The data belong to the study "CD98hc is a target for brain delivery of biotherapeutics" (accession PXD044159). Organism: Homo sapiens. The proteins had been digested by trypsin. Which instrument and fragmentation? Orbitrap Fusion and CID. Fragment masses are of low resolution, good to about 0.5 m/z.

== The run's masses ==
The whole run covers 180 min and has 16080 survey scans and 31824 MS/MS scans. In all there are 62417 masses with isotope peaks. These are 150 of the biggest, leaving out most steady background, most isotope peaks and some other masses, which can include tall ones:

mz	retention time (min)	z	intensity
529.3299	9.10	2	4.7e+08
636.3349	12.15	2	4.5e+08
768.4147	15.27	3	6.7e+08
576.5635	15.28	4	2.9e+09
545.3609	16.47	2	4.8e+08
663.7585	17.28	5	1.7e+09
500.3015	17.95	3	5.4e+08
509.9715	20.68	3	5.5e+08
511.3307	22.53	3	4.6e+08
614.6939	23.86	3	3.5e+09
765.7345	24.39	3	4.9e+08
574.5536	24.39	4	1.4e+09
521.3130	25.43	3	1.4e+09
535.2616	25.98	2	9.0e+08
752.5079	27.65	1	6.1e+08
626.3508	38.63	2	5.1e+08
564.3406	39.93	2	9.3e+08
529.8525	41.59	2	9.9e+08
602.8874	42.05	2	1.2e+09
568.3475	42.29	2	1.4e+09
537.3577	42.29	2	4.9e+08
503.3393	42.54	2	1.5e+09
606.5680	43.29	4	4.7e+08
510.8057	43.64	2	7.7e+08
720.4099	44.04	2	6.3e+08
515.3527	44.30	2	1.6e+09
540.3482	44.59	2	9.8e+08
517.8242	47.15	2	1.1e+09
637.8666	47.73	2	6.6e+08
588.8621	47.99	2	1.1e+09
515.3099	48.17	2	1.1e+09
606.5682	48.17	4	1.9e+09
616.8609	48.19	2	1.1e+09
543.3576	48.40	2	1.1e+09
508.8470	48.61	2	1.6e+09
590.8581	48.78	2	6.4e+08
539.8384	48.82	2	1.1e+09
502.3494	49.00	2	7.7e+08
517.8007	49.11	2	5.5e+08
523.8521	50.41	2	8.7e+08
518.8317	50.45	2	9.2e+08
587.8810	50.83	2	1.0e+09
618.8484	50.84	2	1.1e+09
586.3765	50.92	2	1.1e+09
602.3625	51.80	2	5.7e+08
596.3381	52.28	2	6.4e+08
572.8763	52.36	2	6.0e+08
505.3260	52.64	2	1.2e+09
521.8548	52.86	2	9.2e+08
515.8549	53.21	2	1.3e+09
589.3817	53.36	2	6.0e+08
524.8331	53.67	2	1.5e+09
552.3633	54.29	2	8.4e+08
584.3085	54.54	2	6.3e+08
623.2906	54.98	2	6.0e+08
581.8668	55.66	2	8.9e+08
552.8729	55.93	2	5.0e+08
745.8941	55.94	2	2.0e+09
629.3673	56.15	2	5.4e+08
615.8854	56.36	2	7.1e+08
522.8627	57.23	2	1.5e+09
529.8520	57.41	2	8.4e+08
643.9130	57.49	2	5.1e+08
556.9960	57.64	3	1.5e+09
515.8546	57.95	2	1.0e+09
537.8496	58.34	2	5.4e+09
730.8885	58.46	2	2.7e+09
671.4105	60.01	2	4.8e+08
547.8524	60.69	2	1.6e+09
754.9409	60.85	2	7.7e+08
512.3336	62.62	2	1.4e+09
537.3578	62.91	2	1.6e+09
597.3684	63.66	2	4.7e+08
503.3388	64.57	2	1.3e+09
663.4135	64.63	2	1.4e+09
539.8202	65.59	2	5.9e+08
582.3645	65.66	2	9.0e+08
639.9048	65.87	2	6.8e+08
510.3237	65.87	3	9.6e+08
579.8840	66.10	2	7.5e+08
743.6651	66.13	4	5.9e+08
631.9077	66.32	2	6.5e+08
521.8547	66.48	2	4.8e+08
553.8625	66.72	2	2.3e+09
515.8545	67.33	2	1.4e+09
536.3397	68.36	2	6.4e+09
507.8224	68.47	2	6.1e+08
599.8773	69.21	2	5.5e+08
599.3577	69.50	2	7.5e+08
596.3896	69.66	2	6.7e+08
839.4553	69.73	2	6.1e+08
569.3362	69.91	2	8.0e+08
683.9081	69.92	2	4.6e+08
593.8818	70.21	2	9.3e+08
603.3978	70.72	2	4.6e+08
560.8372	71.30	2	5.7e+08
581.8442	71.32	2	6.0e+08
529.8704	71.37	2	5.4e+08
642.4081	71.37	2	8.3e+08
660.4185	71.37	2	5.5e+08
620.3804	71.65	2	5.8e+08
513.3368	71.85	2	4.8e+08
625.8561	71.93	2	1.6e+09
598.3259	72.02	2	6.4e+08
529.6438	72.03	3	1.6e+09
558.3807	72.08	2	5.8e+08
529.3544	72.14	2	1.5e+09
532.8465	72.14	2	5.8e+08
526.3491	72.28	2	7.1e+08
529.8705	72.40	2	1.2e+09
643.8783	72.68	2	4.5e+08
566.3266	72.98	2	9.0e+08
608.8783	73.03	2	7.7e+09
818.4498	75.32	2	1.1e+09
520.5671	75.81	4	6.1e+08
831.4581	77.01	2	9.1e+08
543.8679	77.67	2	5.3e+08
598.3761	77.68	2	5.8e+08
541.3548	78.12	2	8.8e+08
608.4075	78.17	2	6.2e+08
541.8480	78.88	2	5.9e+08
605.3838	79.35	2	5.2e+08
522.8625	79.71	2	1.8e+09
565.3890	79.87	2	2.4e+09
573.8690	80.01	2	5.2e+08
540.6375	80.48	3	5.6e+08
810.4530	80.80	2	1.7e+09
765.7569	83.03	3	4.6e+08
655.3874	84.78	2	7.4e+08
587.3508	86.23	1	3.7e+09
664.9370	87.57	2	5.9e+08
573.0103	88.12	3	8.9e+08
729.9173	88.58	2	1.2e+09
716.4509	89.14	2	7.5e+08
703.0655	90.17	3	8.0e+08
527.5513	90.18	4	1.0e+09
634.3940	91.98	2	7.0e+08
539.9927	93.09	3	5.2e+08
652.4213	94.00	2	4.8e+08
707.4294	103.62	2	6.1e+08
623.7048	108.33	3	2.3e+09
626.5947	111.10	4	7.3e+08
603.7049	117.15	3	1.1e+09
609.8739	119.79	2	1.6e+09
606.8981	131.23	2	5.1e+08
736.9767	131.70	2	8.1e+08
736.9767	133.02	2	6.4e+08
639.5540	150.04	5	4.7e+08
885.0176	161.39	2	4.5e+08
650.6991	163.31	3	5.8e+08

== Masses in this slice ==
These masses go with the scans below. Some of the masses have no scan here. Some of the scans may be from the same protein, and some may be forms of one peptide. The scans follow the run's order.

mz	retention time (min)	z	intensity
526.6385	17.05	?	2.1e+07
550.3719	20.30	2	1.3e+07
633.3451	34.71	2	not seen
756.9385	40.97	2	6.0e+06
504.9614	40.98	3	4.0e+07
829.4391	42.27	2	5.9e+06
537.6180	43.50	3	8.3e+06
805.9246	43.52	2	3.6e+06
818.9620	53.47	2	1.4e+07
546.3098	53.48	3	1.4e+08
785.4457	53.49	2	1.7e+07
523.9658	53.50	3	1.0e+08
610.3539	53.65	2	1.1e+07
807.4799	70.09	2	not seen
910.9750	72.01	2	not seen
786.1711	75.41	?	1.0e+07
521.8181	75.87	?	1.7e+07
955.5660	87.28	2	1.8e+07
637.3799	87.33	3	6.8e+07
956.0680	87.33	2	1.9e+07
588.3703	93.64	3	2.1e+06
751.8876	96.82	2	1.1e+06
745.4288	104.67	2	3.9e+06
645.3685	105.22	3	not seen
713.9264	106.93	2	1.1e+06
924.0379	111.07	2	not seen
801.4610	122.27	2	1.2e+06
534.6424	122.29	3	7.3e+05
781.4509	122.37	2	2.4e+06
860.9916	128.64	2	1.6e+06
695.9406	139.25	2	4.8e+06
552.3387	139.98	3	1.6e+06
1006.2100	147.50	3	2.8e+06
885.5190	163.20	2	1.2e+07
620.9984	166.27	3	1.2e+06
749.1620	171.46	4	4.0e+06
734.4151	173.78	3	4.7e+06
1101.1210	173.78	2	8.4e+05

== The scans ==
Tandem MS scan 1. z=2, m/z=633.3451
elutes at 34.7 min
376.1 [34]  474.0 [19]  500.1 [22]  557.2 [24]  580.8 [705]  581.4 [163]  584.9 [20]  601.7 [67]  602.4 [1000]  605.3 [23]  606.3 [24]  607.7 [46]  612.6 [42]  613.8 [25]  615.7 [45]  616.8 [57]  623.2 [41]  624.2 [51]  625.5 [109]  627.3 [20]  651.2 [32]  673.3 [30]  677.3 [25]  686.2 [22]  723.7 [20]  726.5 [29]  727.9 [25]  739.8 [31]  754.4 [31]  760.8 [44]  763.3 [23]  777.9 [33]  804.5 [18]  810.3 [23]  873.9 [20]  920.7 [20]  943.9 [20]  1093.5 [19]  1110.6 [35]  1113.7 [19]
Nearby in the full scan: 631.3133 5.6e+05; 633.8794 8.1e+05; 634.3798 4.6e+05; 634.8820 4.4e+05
Explained peaks: no ion series assigned
Call: not identified

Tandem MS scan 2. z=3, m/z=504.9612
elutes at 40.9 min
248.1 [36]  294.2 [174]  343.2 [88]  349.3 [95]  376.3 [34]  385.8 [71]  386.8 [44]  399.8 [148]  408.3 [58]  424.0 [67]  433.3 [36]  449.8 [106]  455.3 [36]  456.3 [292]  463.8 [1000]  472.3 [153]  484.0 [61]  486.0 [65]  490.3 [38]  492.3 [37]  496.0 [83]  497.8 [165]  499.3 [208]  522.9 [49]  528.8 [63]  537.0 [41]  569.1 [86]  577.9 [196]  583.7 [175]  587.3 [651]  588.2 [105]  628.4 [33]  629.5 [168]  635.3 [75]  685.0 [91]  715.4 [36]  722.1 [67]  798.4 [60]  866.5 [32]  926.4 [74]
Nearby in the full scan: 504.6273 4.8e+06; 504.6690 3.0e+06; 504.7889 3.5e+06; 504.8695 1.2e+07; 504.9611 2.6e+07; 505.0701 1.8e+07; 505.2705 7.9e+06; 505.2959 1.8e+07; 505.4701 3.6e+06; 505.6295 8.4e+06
Explained peaks:
* 294.2 = y3^2
* 343.2 = b4^2
* 376.3 = y1
* 399.8 = b5^2
* 424.0 = b2
* 463.8 = b6^2
* 490.3 = y2
* 569.1 = b8^2 or y3-H2O
* 587.3 = y3
* 588.2 = y3 iso1
* 685.0 = b4
* 715.4 = y4
* 798.4 = b5
* 926.4 = b6
Call: (tmt)-GHFNIQPNK(tmt)
Estimated confidence: 99%
Alternative assignments: none in contention

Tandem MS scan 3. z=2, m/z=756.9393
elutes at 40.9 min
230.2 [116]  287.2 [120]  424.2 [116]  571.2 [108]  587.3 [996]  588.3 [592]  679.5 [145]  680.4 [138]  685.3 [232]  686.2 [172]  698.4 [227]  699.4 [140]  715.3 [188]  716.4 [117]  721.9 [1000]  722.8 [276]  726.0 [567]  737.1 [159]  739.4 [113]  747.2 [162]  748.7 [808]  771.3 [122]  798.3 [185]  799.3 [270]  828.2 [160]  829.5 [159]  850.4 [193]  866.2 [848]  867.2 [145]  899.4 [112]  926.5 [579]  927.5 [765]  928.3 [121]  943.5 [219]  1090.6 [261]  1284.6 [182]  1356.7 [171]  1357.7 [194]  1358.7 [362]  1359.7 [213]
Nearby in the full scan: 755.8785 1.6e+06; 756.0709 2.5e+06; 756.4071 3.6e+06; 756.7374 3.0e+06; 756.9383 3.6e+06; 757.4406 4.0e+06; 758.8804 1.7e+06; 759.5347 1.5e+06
The same neutral mass as scan 2, at another charge and at about the same time. The peaks in common include that scan's b2, b4, b5, b6, y3 and y4.
Explained peaks:
* 287.2 = b1
* 424.2 = b2
* 571.2 = b3
* 587.3 = y3
* 685.3 = b4
* 698.4 = y4-NH3
* 715.3 = y4
* 748.7 = prec-NH3^2
* 798.3 = b5
* 926.5 = b6
Call: (tmt)-GHFNIQPNK(tmt)
Estimated confidence: 99%
Alternative assignments: none in contention

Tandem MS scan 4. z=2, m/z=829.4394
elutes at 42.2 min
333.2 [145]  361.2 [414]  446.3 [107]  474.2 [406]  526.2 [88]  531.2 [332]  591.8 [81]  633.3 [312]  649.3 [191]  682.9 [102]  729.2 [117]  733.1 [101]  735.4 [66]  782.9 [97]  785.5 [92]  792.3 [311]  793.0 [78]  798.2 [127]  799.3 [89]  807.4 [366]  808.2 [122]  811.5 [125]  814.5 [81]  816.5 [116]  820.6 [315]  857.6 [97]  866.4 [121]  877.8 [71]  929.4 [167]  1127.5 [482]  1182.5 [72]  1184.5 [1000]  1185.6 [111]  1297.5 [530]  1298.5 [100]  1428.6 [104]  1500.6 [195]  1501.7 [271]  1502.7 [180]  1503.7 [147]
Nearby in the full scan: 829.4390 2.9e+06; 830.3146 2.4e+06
Explained peaks:
* 333.2 = a1
* 361.2 = b1
* 446.3 = a2
* 474.2 = b2
* 526.2 = b8^2
* 531.2 = b3
* 591.8 = b9^2
* 649.3 = y12^2
* 729.2 = b5
* 735.4 = y6
* 792.3 = y7
* 820.6 = prec-H2O^2
* 866.4 = b6
* 929.4 = y8
* 1127.5 = y10
* 1182.5 = b9
* 1184.5 = y11
* 1185.6 = y11 iso1
* 1297.5 = y12
* 1298.5 = y12 iso1
Call: (tmt)-MIGPTHGQMTVTR
Estimated confidence: 99%
Alternative assignments: none in contention

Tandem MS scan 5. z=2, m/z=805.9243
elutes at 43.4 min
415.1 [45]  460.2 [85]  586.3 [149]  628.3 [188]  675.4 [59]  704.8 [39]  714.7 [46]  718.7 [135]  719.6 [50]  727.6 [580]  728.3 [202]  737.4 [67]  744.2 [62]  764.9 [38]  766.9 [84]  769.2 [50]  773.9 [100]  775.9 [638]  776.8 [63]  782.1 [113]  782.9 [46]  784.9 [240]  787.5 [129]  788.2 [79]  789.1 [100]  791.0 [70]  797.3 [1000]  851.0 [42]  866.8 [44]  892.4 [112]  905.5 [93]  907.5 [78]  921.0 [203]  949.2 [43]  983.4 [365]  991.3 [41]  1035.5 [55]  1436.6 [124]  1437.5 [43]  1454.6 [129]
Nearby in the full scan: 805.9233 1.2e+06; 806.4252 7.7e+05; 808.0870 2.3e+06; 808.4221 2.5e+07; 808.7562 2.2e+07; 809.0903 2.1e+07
Explained peaks:
* 415.1 = b2
* 628.3 = b4
* 675.4 = b9^2
* 718.7 = b10^2
* 797.3 = prec-H2O^2
* 983.4 = y7
* 1035.5 = b7
* 1436.6 = b10
* 1437.5 = b10 iso1
Call: (tmt)-GQGRPFYQWSR
Estimated confidence: 98%
Alternative assignments: none in contention

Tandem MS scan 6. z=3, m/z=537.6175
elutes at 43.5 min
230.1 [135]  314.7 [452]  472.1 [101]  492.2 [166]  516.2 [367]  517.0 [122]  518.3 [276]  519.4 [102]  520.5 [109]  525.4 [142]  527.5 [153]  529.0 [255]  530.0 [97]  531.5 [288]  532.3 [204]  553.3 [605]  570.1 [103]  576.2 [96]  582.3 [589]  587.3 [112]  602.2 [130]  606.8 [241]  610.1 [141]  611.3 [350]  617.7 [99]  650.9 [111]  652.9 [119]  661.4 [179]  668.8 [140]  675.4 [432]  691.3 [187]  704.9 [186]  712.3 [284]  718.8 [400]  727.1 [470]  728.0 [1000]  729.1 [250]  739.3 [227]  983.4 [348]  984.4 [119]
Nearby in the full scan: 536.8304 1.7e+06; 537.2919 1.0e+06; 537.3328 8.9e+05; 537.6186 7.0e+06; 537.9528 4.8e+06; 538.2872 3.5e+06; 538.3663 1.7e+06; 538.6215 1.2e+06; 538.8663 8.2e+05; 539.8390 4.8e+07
The same neutral mass as scan 5, in a different charge state and at about the same time. Recurring here: that scan's b9^2, b10^2 and y7.
Explained peaks:
* 314.7 = b4^2
* 472.1 = b3
* 492.2 = y7^2
* 518.3 = b7^2
* 576.2 = y4
* 582.3 = b8^2
* 611.3 = b4-NH3
* 675.4 = b9^2
* 718.8 = b10^2
* 739.3 = y5
* 983.4 = y7
* 984.4 = y7 iso1
Call: (tmt)-GQGRPFYQWSR
Estimated confidence: 99%
Alternative assignments: none in contention

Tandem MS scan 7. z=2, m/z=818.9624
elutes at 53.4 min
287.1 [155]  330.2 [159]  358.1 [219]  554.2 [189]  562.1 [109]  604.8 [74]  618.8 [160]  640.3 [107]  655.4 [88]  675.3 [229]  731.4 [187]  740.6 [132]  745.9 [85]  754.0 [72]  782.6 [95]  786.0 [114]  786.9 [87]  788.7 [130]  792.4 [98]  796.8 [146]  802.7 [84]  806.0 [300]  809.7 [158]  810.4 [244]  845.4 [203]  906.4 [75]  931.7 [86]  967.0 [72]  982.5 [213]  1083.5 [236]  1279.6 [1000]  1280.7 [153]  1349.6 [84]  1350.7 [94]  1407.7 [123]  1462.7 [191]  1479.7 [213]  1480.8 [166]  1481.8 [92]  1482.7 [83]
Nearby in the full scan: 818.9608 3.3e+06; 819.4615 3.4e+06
Explained peaks:
* 287.1 = b1
* 330.2 = a2
* 358.1 = b2
* 554.2 = b4
* 618.8 = b10^2
* 640.3 = y11^2
* 655.4 = b5
* 675.3 = b11^2
* 731.4 = y6
* 792.4 = b6
* 809.7 = prec-H2O^2
* 845.4 = y7
* 906.4 = b7
* 982.5 = y8
* 1083.5 = y9
* 1279.6 = y11
* 1280.7 = y11 iso1
* 1349.6 = b11
* 1350.7 = y12
* 1462.7 = b12
Call: (tmt)-GAPVTHNGC(cam)LLLR
Estimated confidence: 99%
Alternative assignments: none in contention

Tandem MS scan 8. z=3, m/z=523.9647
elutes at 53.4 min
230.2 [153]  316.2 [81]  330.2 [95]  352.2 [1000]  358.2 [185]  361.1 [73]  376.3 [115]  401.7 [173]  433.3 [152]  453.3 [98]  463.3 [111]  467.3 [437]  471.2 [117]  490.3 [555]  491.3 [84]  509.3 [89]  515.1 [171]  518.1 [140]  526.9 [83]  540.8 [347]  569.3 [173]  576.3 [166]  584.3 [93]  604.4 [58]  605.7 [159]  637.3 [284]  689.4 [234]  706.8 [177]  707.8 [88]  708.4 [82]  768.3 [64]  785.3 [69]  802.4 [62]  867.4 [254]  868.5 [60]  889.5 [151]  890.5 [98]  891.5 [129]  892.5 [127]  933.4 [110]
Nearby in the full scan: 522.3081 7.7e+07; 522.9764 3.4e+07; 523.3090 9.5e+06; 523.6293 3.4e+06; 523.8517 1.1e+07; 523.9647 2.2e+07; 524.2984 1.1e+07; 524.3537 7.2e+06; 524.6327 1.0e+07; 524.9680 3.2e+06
Explained peaks:
* 352.2 = b4^2
* 358.2 = a1 or y1-H2O
* 376.3 = y1
* 401.7 = b5^2
* 433.3 = y2
* 467.3 = b6^2
* 490.3 = y3
* 491.3 = y3 iso1
* 518.1 = prec-H2O^3
* 540.8 = b7^2
* 569.3 = b8^2
* 637.3 = y4
* 768.3 = y5
* 802.4 = b5
* 867.4 = y6
* 868.5 = y6 iso1
* 933.4 = b6
Call: (tmt)-RTTDVMFGGK(tmt)
Estimated confidence: 99%
Alternative assignments: none in contention

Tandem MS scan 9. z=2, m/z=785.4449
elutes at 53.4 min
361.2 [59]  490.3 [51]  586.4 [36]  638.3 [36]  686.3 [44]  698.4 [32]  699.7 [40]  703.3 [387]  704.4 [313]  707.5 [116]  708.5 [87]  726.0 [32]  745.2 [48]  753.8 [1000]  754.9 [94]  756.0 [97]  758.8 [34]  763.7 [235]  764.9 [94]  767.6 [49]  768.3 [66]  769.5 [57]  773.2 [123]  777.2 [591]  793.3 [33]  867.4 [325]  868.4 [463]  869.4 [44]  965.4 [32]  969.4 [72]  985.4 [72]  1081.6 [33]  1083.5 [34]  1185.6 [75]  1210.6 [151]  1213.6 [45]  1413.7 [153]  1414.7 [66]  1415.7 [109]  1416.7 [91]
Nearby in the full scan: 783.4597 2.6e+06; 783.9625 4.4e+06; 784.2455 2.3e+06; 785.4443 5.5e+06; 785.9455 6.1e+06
The same neutral mass as scan 8, in a different charge state and at about the same time. Shared peaks include scan 8's y3, y5 and y6.
Explained peaks:
* 490.3 = y3
* 686.3 = b4-NH3
* 703.3 = b4
* 768.3 = y5
* 777.2 = prec-NH3^2
* 867.4 = y6
* 965.4 = y7-NH3
* 1083.5 = y8
Call: (tmt)-RTTDVMFGGK(tmt)
Estimated confidence: 90%
Alternative assignments: none in contention

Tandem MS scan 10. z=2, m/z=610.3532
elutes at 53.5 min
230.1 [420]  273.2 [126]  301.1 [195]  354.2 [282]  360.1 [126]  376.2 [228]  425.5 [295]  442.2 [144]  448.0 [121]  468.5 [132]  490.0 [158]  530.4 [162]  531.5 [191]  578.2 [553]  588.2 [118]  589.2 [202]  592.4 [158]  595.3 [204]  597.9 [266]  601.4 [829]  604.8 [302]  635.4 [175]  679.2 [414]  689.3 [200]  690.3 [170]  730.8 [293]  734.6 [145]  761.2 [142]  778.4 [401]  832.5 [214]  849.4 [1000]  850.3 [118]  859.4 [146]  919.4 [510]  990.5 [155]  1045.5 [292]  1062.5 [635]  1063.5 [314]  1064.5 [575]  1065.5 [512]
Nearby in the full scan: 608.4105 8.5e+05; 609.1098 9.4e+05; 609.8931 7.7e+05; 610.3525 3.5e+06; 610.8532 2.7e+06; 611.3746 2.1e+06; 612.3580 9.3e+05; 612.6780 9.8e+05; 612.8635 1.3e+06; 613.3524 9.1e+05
Explained peaks:
* 273.2 = a1
* 301.1 = b1
* 354.2 = y3-NH3
* 360.1 = a2
* 442.2 = y4
* 601.4 = prec-H2O^2
* 679.2 = b5
* 778.4 = b6
* 832.5 = y8
* 849.4 = b7
* 850.3 = b7 iso1
* 919.4 = y9
* 1045.5 = b9
Call: (tmt)-ASGSFVAPVR
Estimated confidence: 99%
Alternative assignments: none in contention

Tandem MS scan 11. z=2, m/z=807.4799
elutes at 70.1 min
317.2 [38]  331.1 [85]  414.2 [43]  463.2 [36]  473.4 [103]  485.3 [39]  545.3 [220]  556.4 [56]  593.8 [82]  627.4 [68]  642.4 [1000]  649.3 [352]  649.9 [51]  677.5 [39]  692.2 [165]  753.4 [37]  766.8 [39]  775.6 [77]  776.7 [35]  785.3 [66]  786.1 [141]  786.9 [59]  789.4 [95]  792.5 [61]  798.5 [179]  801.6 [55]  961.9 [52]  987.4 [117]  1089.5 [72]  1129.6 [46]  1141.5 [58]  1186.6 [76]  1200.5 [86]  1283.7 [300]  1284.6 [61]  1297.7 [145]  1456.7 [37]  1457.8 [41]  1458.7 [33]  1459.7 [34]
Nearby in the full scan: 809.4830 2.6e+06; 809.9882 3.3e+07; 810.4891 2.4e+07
Explained peaks:
* 317.2 = b1
* 414.2 = b2
* 463.2 = y2
* 649.3 = y11^2
* 677.5 = y4
* 798.5 = prec-H2O^2
* 1200.5 = y10
* 1297.7 = y11
Call: (tmt)-SPPLGGAQTISK(tmt)
Estimated confidence: 85%
Alternative assignments: none in contention

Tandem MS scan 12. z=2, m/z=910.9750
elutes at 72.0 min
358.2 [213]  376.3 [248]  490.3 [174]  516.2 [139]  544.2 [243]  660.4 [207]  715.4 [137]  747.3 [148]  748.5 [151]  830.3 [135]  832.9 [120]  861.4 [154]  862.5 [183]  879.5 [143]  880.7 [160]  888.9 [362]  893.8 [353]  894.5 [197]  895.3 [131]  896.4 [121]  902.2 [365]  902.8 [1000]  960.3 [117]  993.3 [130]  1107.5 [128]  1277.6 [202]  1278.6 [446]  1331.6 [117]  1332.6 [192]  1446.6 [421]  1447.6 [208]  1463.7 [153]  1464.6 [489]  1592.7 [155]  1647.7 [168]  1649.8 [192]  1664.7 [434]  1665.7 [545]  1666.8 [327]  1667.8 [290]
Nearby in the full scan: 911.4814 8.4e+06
Explained peaks:
* 358.2 = b2
* 376.3 = y1
* 490.3 = y2
* 516.2 = a3
* 544.2 = b3
* 660.4 = y4
* 715.4 = b5
* 747.3 = y5
* 861.4 = y6
* 902.2 = prec-H2O^2
* 902.8 = prec-NH3^2
* 960.3 = b7
* 1277.6 = y10
* 1331.6 = b11
* 1463.7 = y11
Call: (tmt)-GAWGNNMNSGLNK(tmt)
Estimated confidence: 99%
Alternative assignments: none in contention

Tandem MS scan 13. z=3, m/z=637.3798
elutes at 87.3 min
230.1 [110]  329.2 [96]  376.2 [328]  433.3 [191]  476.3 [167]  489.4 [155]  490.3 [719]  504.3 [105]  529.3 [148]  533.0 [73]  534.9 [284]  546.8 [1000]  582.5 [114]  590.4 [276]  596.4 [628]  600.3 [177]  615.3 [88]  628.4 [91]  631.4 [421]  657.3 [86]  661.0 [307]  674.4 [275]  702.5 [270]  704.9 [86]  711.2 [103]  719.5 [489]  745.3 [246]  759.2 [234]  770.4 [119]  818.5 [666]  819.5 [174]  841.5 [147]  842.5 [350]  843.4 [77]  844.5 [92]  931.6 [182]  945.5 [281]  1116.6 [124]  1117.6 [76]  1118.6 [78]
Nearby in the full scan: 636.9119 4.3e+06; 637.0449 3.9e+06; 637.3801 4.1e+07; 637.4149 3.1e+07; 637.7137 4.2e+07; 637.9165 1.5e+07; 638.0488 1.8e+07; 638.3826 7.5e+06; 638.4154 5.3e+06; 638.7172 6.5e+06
Explained peaks:
* 329.2 = b1
* 376.2 = y1
* 489.4 = y2
* 490.3 = b6^2 or y10^3
* 534.9 = y7^2
* 546.8 = b7^2
* 590.4 = y3
* 596.4 = b8^2
* 631.4 = prec-H2O^3
* 661.0 = b9^2
* 702.5 = b10-H2O^2 or y4-NH3
* 719.5 = y4
* 818.5 = y5
* 819.5 = y5 iso1
* 842.5 = b5
* 843.4 = b5 iso1
* 931.6 = y6
Call: (tmt)-VNVYHHLVETLK(tmt)
Estimated confidence: 99%
Alternative assignments: none in contention

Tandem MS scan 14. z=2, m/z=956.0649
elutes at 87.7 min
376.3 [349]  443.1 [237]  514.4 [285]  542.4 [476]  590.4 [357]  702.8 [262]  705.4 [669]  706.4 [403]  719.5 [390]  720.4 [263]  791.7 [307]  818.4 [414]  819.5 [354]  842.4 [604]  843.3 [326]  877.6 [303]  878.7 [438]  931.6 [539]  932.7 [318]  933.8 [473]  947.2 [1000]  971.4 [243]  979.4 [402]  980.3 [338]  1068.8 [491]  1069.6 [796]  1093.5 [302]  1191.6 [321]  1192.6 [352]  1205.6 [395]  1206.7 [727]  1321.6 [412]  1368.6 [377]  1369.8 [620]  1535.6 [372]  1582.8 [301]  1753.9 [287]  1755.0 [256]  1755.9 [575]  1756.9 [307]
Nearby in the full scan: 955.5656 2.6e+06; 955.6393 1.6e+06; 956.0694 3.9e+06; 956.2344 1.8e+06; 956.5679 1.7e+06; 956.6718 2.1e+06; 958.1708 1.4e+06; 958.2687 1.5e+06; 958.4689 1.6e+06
Explained peaks:
* 376.3 = y1
* 443.1 = b2
* 514.4 = a3
* 542.4 = b3
* 590.4 = y3
* 702.8 = b10-NH3^2 or b10-H2O^2
* 705.4 = b4
* 706.4 = b4 iso1
* 719.5 = y4
* 791.7 = y11^2
* 818.4 = y5
* 842.4 = b5
* 843.3 = b5 iso1
* 931.6 = y6
* 932.7 = y6 iso1
* 979.4 = b6
* 1068.8 = y7
* 1191.6 = b8
* 1205.6 = y8
* 1368.6 = y9
Call: (tmt)-VNVYHHLVETLK(tmt) selected as M+1
Estimated confidence: 35%
Alternative assignments: none in contention

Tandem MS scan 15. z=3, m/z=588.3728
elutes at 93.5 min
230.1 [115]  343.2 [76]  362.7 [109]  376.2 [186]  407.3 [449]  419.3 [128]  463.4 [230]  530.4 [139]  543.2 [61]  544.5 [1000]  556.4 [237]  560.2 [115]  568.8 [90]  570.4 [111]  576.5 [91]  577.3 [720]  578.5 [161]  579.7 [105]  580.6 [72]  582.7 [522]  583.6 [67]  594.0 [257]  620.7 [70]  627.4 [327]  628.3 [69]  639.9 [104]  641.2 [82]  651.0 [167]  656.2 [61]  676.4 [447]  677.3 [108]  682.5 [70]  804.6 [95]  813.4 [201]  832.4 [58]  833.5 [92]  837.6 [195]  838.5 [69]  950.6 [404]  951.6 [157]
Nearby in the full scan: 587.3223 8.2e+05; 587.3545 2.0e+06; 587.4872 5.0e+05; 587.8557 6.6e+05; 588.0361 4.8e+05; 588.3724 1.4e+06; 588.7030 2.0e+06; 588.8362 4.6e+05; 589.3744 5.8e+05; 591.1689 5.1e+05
Explained peaks:
* 362.7 = b6^2
* 376.2 = y1
* 407.3 = y5^2
* 419.3 = b7^2
* 463.4 = y2
* 544.5 = b9^2
* 556.4 = b4
* 568.8 = y8^2
* 577.3 = y3
* 582.7 = prec-H2O^3
* 594.0 = b10^2
* 627.4 = b5
* 628.3 = b5 iso1
* 639.9 = y10^2
* 651.0 = b11^2
* 676.4 = y4
* 677.3 = y4 iso1
* 813.4 = y5
* 837.6 = b7
* 838.5 = b7 iso1
* 950.6 = b8
* 951.6 = b8 iso1
Call: (tmt)-AAIAAPILHVNSK(tmt)
Estimated confidence: 90%
Alternative assignments: none in contention

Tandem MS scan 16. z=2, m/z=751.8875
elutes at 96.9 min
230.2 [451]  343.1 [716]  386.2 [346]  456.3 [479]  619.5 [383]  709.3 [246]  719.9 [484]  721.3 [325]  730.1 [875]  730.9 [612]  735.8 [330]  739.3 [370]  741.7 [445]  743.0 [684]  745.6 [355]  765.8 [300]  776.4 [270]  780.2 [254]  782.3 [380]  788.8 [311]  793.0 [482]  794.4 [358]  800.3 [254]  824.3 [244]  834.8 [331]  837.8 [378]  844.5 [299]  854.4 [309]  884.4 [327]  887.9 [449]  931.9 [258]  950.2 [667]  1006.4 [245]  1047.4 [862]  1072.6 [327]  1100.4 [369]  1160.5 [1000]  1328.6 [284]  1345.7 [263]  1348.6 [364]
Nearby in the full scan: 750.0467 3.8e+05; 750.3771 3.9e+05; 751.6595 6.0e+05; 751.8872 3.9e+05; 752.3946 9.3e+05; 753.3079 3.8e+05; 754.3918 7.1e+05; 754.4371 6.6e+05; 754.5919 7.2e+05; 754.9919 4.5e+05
Explained peaks:
* 343.1 = b1
* 456.3 = b2
* 619.5 = b3
* 721.3 = y6
* 743.0 = prec-H2O^2
* 782.3 = b4
* 884.4 = y7
* 1047.4 = y8
* 1100.4 = b7
* 1160.5 = y9
* 1328.6 = b9
Call: (tmt)-LIYYTGC(cam)PMR
Estimated confidence: 99%
Alternative assignments: none in contention

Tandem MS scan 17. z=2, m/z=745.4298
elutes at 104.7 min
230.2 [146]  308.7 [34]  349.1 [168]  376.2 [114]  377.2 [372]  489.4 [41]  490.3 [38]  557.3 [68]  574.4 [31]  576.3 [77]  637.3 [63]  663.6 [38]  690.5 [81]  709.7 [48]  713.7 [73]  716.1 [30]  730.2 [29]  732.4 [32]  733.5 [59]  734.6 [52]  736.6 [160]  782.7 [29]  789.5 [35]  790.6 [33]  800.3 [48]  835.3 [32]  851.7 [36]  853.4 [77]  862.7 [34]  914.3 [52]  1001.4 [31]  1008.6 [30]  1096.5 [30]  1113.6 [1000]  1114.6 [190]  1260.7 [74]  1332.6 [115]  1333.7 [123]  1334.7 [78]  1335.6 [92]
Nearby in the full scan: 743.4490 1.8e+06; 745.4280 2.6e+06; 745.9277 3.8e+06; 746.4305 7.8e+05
Explained peaks:
* 349.1 = a1
* 376.2 = y1
* 377.2 = b1
* 489.4 = y2
* 557.3 = y7^2
* 576.3 = y3
* 637.3 = b3
* 690.5 = y4
* 736.6 = prec-H2O^2
* 800.3 = b4
* 853.4 = y5
* 914.3 = b5
* 1001.4 = b6
* 1113.6 = y7
Call: (tmt)-FPYYNSLK(tmt)
Estimated confidence: 99%
Alternative assignments: none in contention

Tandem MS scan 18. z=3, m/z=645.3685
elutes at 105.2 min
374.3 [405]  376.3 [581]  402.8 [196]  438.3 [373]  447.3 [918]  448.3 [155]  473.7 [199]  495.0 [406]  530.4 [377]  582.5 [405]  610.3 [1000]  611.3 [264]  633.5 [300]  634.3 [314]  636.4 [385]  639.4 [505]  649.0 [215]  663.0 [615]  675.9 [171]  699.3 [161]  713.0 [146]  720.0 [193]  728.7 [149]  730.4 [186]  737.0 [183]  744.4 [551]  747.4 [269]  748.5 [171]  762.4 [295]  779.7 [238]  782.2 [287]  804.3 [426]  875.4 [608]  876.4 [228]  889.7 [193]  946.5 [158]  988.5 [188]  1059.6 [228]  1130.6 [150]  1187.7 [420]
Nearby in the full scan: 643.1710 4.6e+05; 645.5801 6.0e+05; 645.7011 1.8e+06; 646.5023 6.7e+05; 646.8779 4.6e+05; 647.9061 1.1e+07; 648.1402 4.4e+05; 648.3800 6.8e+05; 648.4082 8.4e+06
Explained peaks:
* 374.3 = y4^2
* 376.3 = y1
* 402.8 = y5^2
* 438.3 = y6^2 or b6^2
* 447.3 = y2
* 473.7 = y7^2
* 495.0 = b7^2
* 530.4 = y8^2 or b8^2
* 610.3 = y3
* 611.3 = y3 iso1
* 634.3 = b4
* 639.4 = prec-H2O^3
* 663.0 = b11^2
* 699.3 = y11-H2O^2
* 730.4 = y4-NH3
* 747.4 = y4
* 762.4 = b5
* 779.7 = b13^2
* 804.3 = y5
* 875.4 = y6 or b6
* 946.5 = y7
* 988.5 = b7
* 1059.6 = y8 or b8
* 1130.6 = b9
* 1187.7 = b10
Call: (tmt)-AFADQLIAAGHYAK(tmt)
Estimated confidence: 99%
Alternative assignments: none in contention

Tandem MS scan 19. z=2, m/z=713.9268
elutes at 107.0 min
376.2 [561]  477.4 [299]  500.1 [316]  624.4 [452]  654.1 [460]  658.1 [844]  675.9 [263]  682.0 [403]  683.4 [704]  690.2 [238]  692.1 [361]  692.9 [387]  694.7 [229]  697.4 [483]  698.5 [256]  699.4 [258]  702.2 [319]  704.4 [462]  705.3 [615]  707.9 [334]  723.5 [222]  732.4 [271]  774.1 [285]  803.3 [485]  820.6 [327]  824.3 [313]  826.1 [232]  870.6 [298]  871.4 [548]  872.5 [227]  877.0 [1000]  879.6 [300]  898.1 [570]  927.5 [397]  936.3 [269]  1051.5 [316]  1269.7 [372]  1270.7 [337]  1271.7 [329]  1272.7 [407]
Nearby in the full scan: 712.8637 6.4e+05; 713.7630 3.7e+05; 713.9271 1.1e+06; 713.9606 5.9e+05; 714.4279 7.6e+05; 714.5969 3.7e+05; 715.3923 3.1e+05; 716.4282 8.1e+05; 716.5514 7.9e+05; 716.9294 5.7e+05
Explained peaks:
* 376.2 = y1
* 477.4 = y2
* 500.1 = b3
* 624.4 = y3
* 704.4 = b5
* 723.5 = y4
* 803.3 = b6
* 870.6 = y5
* 927.5 = y6
* 1051.5 = b8
Call: (tmt)-GNVGFVFTK(tmt)
Estimated confidence: 99%
Alternative assignments: none in contention

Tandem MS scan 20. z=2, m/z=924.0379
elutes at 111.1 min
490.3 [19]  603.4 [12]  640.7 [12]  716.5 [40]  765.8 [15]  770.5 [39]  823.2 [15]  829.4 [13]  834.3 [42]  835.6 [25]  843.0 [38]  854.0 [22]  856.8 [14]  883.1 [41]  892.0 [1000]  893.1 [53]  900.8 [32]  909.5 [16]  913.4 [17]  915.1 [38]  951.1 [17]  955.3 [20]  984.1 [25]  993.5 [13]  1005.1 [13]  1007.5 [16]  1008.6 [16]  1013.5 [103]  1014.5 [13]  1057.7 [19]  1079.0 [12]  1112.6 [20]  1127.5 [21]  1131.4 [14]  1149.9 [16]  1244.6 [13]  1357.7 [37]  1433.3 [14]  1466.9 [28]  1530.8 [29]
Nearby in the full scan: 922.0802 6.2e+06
Explained peaks:
* 716.5 = y4
* 834.3 = b6
* 913.4 = b7-H2O
* 915.1 = prec-H2O^2
* 1013.5 = y7
* 1014.5 = y7 iso1
* 1112.6 = y8
* 1244.6 = b10
* 1357.7 = b11
* 1530.8 = y12
Call: (tmt)-SPSSM(ox)VPSILINK(tmt)
Estimated confidence: 99%
Alternative assignments: none in contention

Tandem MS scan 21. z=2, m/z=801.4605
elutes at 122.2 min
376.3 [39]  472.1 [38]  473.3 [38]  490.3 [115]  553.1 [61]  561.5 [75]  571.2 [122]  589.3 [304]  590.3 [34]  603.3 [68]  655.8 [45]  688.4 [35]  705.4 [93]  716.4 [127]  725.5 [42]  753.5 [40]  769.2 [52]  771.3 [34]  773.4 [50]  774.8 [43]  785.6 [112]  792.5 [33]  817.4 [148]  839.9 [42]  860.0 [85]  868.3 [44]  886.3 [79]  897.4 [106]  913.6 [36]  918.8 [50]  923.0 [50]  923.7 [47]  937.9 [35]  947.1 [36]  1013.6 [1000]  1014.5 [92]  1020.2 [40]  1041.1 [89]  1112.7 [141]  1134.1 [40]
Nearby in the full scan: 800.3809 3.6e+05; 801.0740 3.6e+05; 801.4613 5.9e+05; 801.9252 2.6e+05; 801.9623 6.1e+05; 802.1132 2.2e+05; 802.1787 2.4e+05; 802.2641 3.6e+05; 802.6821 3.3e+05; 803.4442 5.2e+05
Compared with scan 20, the neutral mass is about 245.15 Da lighter. Recurring here: that scan's y4 and y7. Shifted by that mass: scan 20's b6 to 589.3.
Explained peaks:
* 376.3 = y1
* 472.1 = b5-H2O
* 473.3 = y2-NH3
* 490.3 = y2 or b5
* 571.2 = b6-H2O
* 589.3 = b6
* 590.3 = b6 iso1
* 603.3 = y3
* 716.4 = y4
* 773.4 = b8
* 792.5 = prec-H2O^2
* 868.3 = b9-H2O
* 886.3 = b9
* 1013.6 = y7
* 1014.5 = y7 iso1
* 1112.7 = y8 or b11
Call: SPSSMVPSILINK(tmt)
Estimated confidence: 99%
Alternative assignments: none in contention

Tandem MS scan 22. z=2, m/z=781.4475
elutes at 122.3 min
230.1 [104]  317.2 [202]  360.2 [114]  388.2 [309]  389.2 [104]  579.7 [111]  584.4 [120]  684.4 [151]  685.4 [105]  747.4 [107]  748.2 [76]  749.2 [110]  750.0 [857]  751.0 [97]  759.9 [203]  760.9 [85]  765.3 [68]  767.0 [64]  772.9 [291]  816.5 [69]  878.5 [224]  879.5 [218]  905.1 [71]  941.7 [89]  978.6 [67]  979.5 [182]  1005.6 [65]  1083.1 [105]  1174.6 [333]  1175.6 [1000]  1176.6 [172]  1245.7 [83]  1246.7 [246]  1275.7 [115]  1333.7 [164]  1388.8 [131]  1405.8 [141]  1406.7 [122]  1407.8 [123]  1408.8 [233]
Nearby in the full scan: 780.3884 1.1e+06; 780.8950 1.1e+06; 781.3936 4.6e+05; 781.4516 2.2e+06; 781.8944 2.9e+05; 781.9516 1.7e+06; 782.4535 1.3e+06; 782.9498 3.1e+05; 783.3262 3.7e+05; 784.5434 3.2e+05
Explained peaks:
* 317.2 = b1
* 360.2 = a2
* 388.2 = b2
* 389.2 = b2 iso1
* 584.4 = b4
* 684.4 = y6
* 747.4 = b5
* 878.5 = b6
* 978.6 = y8
* 1174.6 = y10
* 1175.6 = b9
* 1176.6 = b9 iso1
* 1245.7 = y11
* 1246.7 = a10
Call: (tmt)-SAPVYMPTVVLR
Estimated confidence: 90%
Alternative assignments: none in contention

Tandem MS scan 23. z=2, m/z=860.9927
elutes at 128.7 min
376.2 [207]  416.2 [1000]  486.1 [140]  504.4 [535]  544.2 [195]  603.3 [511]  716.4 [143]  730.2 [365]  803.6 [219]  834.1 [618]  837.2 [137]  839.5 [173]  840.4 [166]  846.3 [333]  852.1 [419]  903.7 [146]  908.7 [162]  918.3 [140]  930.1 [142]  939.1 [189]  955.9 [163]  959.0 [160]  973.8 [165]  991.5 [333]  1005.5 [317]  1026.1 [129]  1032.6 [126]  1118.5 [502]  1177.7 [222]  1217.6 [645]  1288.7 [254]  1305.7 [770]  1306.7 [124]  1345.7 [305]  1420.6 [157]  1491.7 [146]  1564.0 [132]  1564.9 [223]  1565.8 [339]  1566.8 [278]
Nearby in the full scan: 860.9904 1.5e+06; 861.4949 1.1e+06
Explained peaks:
* 376.2 = y1
* 416.2 = b2
* 504.4 = y2
* 544.2 = b3
* 603.3 = y3
* 716.4 = y4
* 730.2 = b4
* 852.1 = prec-H2O^2
* 991.5 = y6
* 1005.5 = b6
* 1118.5 = b7
* 1177.7 = y7
* 1217.6 = b8
* 1288.7 = y8-NH3
* 1305.7 = y8
* 1306.7 = y8 iso1
* 1345.7 = b9
* 1420.6 = y9
Call: (tmt)-ADQWQFLVQK(tmt)
Estimated confidence: 99%
Alternative assignments: none in contention

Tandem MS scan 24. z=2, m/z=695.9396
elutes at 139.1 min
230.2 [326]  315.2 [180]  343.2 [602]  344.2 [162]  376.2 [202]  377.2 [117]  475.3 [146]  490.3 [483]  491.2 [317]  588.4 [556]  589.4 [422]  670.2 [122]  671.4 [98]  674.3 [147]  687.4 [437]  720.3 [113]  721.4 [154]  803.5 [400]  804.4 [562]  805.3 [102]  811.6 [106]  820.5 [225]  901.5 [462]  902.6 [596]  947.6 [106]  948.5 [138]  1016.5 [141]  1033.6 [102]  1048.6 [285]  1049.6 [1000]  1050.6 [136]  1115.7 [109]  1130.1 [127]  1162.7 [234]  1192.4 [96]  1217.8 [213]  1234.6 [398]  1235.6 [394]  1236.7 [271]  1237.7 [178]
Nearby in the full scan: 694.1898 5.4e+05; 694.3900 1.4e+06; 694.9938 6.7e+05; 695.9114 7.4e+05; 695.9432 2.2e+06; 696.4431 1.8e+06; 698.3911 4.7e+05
Explained peaks:
* 315.2 = a1
* 343.2 = b1
* 376.2 = y1
* 475.3 = y2
* 490.3 = b2
* 588.4 = y3
* 687.4 = prec-H2O^2
* 803.5 = b5
* 804.4 = y5
* 805.3 = y5 iso1
* 901.5 = y6
* 1048.6 = y7
Call: (tmt)-IFPTDLVK(tmt)
Estimated confidence: 99%
Alternative assignments: none in contention

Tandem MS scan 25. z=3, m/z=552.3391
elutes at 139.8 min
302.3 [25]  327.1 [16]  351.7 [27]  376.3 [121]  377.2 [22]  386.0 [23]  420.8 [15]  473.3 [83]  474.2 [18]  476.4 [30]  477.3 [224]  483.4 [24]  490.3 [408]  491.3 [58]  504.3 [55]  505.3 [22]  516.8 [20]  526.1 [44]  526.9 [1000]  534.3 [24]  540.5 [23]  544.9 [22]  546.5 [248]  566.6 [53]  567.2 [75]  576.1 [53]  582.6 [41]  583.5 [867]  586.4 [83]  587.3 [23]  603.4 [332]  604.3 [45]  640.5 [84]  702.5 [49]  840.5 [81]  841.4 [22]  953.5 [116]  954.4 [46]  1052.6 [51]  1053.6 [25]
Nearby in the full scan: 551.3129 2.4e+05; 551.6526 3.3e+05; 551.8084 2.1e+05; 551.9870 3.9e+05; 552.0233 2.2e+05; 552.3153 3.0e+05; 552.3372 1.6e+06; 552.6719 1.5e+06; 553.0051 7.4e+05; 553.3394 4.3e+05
Explained peaks:
* 376.3 = y1
* 477.3 = y6^2
* 526.9 = y7^2
* 546.5 = prec-H2O^3
* 583.5 = b8^2
* 603.4 = b3
* 604.3 = b3 iso1
* 640.5 = b9^2
* 702.5 = b4
* 840.5 = y5
* 841.4 = y5 iso1
* 953.5 = y6
* 954.4 = y6 iso1
* 1052.6 = y7
* 1053.6 = y7 iso1
Call: (tmt)-M(ox)PEVITIHLK(tmt)
Estimated confidence: 95%
Alternative assignments: none in contention

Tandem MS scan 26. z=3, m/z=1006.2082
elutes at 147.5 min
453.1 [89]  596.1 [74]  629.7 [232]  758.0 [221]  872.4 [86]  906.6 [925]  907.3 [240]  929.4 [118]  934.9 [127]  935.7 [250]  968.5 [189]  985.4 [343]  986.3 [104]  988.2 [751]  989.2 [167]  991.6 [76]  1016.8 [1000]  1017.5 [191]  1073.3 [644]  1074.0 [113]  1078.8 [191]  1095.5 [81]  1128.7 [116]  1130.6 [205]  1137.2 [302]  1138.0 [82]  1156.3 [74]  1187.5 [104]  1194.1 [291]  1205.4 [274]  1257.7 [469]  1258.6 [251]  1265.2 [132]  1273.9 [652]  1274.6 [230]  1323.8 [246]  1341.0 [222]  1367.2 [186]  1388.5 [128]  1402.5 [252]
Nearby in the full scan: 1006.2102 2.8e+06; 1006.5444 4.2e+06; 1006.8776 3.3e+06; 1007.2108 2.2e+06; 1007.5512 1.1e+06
Explained peaks:
* 596.1 = y3
* 758.0 = y12^2
* 872.4 = b8
* 906.6 = y15^2
* 929.4 = b18^2 or y24-H2O^3
* 968.5 = b9-NH3 or y25^3
* 985.4 = b9
* 986.3 = b9 iso1
* 988.2 = y16^2
* 1016.8 = y17^2
* 1073.3 = y18^2
* 1137.2 = y19^2
* 1187.5 = b11-H2O
* 1194.1 = y20^2
* 1205.4 = b11
* 1257.7 = y9
* 1258.6 = y9 iso1
* 1273.9 = y21^2
* 1274.6 = a12
* 1367.2 = y23^2
* 1402.5 = y24^2
Call: NVASVC(cam)LQIGYPTVASVPHSIINGYK(tmt)
Estimated confidence: 90%
Alternative assignments: none in contention

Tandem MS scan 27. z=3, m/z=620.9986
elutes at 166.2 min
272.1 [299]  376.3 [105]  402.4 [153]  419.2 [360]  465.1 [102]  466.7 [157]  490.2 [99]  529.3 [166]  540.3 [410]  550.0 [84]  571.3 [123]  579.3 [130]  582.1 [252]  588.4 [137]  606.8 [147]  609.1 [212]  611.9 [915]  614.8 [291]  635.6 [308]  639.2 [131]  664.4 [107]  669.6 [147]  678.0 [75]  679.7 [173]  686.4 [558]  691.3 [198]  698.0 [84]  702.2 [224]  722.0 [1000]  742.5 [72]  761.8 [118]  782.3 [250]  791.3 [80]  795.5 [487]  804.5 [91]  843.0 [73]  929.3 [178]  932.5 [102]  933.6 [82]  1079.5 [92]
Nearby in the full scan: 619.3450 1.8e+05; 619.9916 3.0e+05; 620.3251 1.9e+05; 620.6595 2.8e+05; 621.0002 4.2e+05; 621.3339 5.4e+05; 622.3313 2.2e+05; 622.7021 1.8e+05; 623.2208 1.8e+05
Explained peaks:
* 272.1 = y2
* 419.2 = y3
* 465.1 = y7^2
* 466.7 = b7^2
* 490.2 = y4
* 529.3 = y8^2
* 540.3 = b8^2
* 686.4 = b10^2
* 691.3 = b5
* 722.0 = b11^2
* 782.3 = y6
* 795.5 = b12^2
* 804.5 = b6
* 929.3 = y7
* 932.5 = b7
* 1079.5 = b8
Call: (tmt)-VYGAALQFYEAFPR
Estimated confidence: 99%
Alternative assignments: none in contention

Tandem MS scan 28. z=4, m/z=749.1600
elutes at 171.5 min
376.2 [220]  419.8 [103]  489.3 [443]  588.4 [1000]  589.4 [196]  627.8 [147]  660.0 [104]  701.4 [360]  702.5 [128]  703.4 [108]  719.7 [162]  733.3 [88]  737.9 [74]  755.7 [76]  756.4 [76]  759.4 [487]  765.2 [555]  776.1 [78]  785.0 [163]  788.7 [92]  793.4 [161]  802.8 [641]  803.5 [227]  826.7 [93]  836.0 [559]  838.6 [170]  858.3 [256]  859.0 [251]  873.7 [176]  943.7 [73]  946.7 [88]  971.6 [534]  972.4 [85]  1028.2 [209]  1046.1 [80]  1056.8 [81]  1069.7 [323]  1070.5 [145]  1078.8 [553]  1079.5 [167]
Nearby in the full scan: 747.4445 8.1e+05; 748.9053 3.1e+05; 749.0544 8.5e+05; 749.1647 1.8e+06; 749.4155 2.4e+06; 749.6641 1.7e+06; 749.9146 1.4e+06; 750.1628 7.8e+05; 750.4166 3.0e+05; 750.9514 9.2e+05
Explained peaks:
* 376.2 = y1
* 419.8 = y5^2
* 489.3 = y2
* 588.4 = y3
* 589.4 = y3 iso1
* 660.0 = b8^2
* 701.4 = y4
* 702.5 = y4 iso1
* 765.2 = b16^3
* 776.1 = b10-H2O^2
* 785.0 = b10^2
* 802.8 = b17^3
* 836.0 = b18^3
* 838.6 = y5 or y12^2
* 858.3 = b11^2
* 873.7 = b19^3
* 971.6 = b13^2
* 1028.2 = b14^2
* 1069.7 = b15-H2O^2
* 1078.8 = b15^2
Call: (tmt)-IREEWNNFSYFPEITHIVIK(tmt)
Estimated confidence: 99%
Alternative assignments: none in contention

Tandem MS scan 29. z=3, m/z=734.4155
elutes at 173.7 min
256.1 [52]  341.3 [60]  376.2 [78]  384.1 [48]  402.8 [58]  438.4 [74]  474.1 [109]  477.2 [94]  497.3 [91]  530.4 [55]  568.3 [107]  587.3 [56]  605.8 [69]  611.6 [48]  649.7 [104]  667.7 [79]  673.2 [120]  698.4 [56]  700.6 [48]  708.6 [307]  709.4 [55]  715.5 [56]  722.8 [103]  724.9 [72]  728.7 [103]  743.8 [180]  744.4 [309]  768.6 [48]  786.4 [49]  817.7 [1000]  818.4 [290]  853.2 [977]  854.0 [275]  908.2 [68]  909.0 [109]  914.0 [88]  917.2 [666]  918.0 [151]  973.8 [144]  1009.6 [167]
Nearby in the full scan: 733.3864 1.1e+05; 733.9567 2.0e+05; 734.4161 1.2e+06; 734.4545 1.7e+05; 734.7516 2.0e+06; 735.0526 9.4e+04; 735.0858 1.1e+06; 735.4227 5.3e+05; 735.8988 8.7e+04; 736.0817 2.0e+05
Against scan 18, this peptide measures about 267.14 Da heavier. Recurring here: scan 18's y1, y5^2 and y7^2.
Explained peaks:
* 256.1 = b3
* 341.3 = a4
* 376.2 = y1
* 402.8 = y5^2
* 438.4 = y6^2
* 474.1 = y7^2
* 497.3 = b5
* 530.4 = y8^2
* 568.3 = b6
* 649.7 = y16^3
* 673.2 = y17^3
* 698.4 = b7-NH3
* 708.6 = y11^2
* 715.5 = b7
* 728.7 = prec-H2O^3
* 743.8 = y12^2
* 817.7 = y13^2
* 853.2 = y14^2
* 917.2 = y15^2
* 973.8 = y16^2
Call: IAALQAFADQLIAAGHYAK(tmt)
Estimated confidence: 99%
Alternative assignments: none in contention

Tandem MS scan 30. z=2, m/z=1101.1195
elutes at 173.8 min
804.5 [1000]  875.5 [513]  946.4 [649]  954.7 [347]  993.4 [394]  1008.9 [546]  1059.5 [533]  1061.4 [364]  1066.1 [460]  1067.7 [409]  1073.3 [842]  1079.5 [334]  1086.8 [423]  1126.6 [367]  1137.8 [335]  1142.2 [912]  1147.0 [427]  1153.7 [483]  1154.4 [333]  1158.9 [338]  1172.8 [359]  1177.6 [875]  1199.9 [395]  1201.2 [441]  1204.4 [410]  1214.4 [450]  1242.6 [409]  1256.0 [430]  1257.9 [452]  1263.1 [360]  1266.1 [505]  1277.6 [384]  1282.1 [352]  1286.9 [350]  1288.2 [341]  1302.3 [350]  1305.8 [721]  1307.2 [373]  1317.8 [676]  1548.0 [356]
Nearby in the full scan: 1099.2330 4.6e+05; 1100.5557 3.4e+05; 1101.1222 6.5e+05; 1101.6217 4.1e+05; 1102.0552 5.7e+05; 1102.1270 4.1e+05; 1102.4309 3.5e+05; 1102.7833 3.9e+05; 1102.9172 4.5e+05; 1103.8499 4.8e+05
Explained peaks:
* 804.5 = y5
* 875.5 = y6
* 946.4 = y7
* 1059.5 = y8
* 1172.8 = y9
Call: IAALQAFADQLIAAGHYAK(tmt)
Estimated confidence: 80%
Alternative assignments: none in contention

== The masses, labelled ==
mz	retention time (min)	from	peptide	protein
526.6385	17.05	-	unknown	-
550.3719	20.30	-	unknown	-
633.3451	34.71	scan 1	unknown	-
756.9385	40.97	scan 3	(tmt)-GHFNIQPNK(tmt)	CYB5R1
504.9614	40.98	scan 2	(tmt)-GHFNIQPNK(tmt)	CYB5R1
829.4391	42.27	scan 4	(tmt)-MIGPTHGQMTVTR	JAK1
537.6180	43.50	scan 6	(tmt)-GQGRPFYQWSR	RASIP1
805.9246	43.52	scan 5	(tmt)-GQGRPFYQWSR	RASIP1
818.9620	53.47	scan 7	(tmt)-GAPVTHNGC(cam)LLLR	RASIP1
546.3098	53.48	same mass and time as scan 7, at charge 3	(tmt)-GAPVTHNGC(cam)LLLR	RASIP1
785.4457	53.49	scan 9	(tmt)-RTTDVMFGGK(tmt)	AHCYL1
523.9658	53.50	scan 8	(tmt)-RTTDVMFGGK(tmt)	AHCYL1
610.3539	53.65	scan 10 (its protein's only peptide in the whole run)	(tmt)-ASGSFVAPVR	CBLN3 (rests on one peptide)
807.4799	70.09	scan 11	(tmt)-SPPLGGAQTISK(tmt)	FLI1
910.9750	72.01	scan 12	(tmt)-GAWGNNMNSGLNK(tmt)	FLI1
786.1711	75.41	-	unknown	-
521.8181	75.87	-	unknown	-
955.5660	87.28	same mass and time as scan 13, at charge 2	(tmt)-VNVYHHLVETLK(tmt)	GGT5
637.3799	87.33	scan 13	(tmt)-VNVYHHLVETLK(tmt)	GGT5
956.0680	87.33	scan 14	(tmt)-VNVYHHLVETLK(tmt) selected as M+1 (only a guess)	GGT5, if the peptide is right
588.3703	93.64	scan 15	(tmt)-AAIAAPILHVNSK(tmt)	GGT5
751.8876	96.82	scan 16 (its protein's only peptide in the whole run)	(tmt)-LIYYTGC(cam)PMR	FRMD6 (rests on one peptide)
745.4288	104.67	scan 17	(tmt)-FPYYNSLK(tmt)	DENND3
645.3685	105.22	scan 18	(tmt)-AFADQLIAAGHYAK(tmt)	SPTAN1
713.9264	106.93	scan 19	(tmt)-GNVGFVFTK(tmt)	RPLP0 (or a close relative)
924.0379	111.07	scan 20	(tmt)-SPSSM(ox)VPSILINK(tmt)	GGT5
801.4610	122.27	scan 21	SPSSMVPSILINK(tmt)	GGT5
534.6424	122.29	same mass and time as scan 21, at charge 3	SPSSMVPSILINK(tmt)	GGT5
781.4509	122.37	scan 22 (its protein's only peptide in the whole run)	(tmt)-SAPVYMPTVVLR	IL17D (rests on one peptide)
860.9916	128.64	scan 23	(tmt)-ADQWQFLVQK(tmt)	SPTAN1
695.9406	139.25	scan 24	(tmt)-IFPTDLVK(tmt)	DENND3
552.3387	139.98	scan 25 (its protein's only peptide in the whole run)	(tmt)-M(ox)PEVITIHLK(tmt)	USP1 (rests on one peptide)
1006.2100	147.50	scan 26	NVASVC(cam)LQIGYPTVASVPHSIINGYK(tmt)	RPLP0
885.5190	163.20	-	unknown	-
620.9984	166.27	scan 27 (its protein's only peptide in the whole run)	(tmt)-VYGAALQFYEAFPR	DENND4B (rests on one peptide)
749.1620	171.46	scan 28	(tmt)-IREEWNNFSYFPEITHIVIK(tmt)	JAK1
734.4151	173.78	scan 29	IAALQAFADQLIAAGHYAK(tmt)	SPTAN1
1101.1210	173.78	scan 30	IAALQAFADQLIAAGHYAK(tmt) (uncertain)	SPTAN1, if the peptide is right

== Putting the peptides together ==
- Scans 4 and 28: 2 peptides of Tyrosine-protein kinase JAK1 (JAK1, P23458). These scans cover residues 359-378 and 1091-1103 of its 1154 residues.
- Scans 5, 6 and 7: 2 peptides of Ras-interacting protein 1 (RASIP1, Q5U651). These scans cover residues 455-467 and 791-801 of its 963 residues.
- Scans 11 and 12: 2 peptides of Friend leukemia integration 1 transcription factor (FLI1, Q01543). These scans cover residues 228-252 of its 452 residues.
- Scans 13, 15, 20 and 21: 3 peptides of Glutathione hydrolase 5 proenzyme (GGT5, P36269). These scans cover residues 316-327, 467-479 and 515-527 of its 586 residues. Scan 14 may belong here too.
- Scans 17 and 24: 2 peptides of DENN domain-containing protein 3 (DENND3, A2RUS2). These scans cover residues 116-123 and 590-597 of its 1198 residues.
- Scans 18, 23 and 29: 3 peptides of Spectrin alpha chain, non-erythrocytic 1 (SPTAN1, Q13813). These scans cover residues 1501-1519 and 1637-1646 of its 2472 residues. Scan 30 may belong here too.
- Scans 19 and 26: 2 peptides of Large ribosomal subunit protein uL10 (RPLP0, P05388). These scans cover residues 84-92 and 221-246 of its 317 residues. 1 of the peptides could also come from a close relative.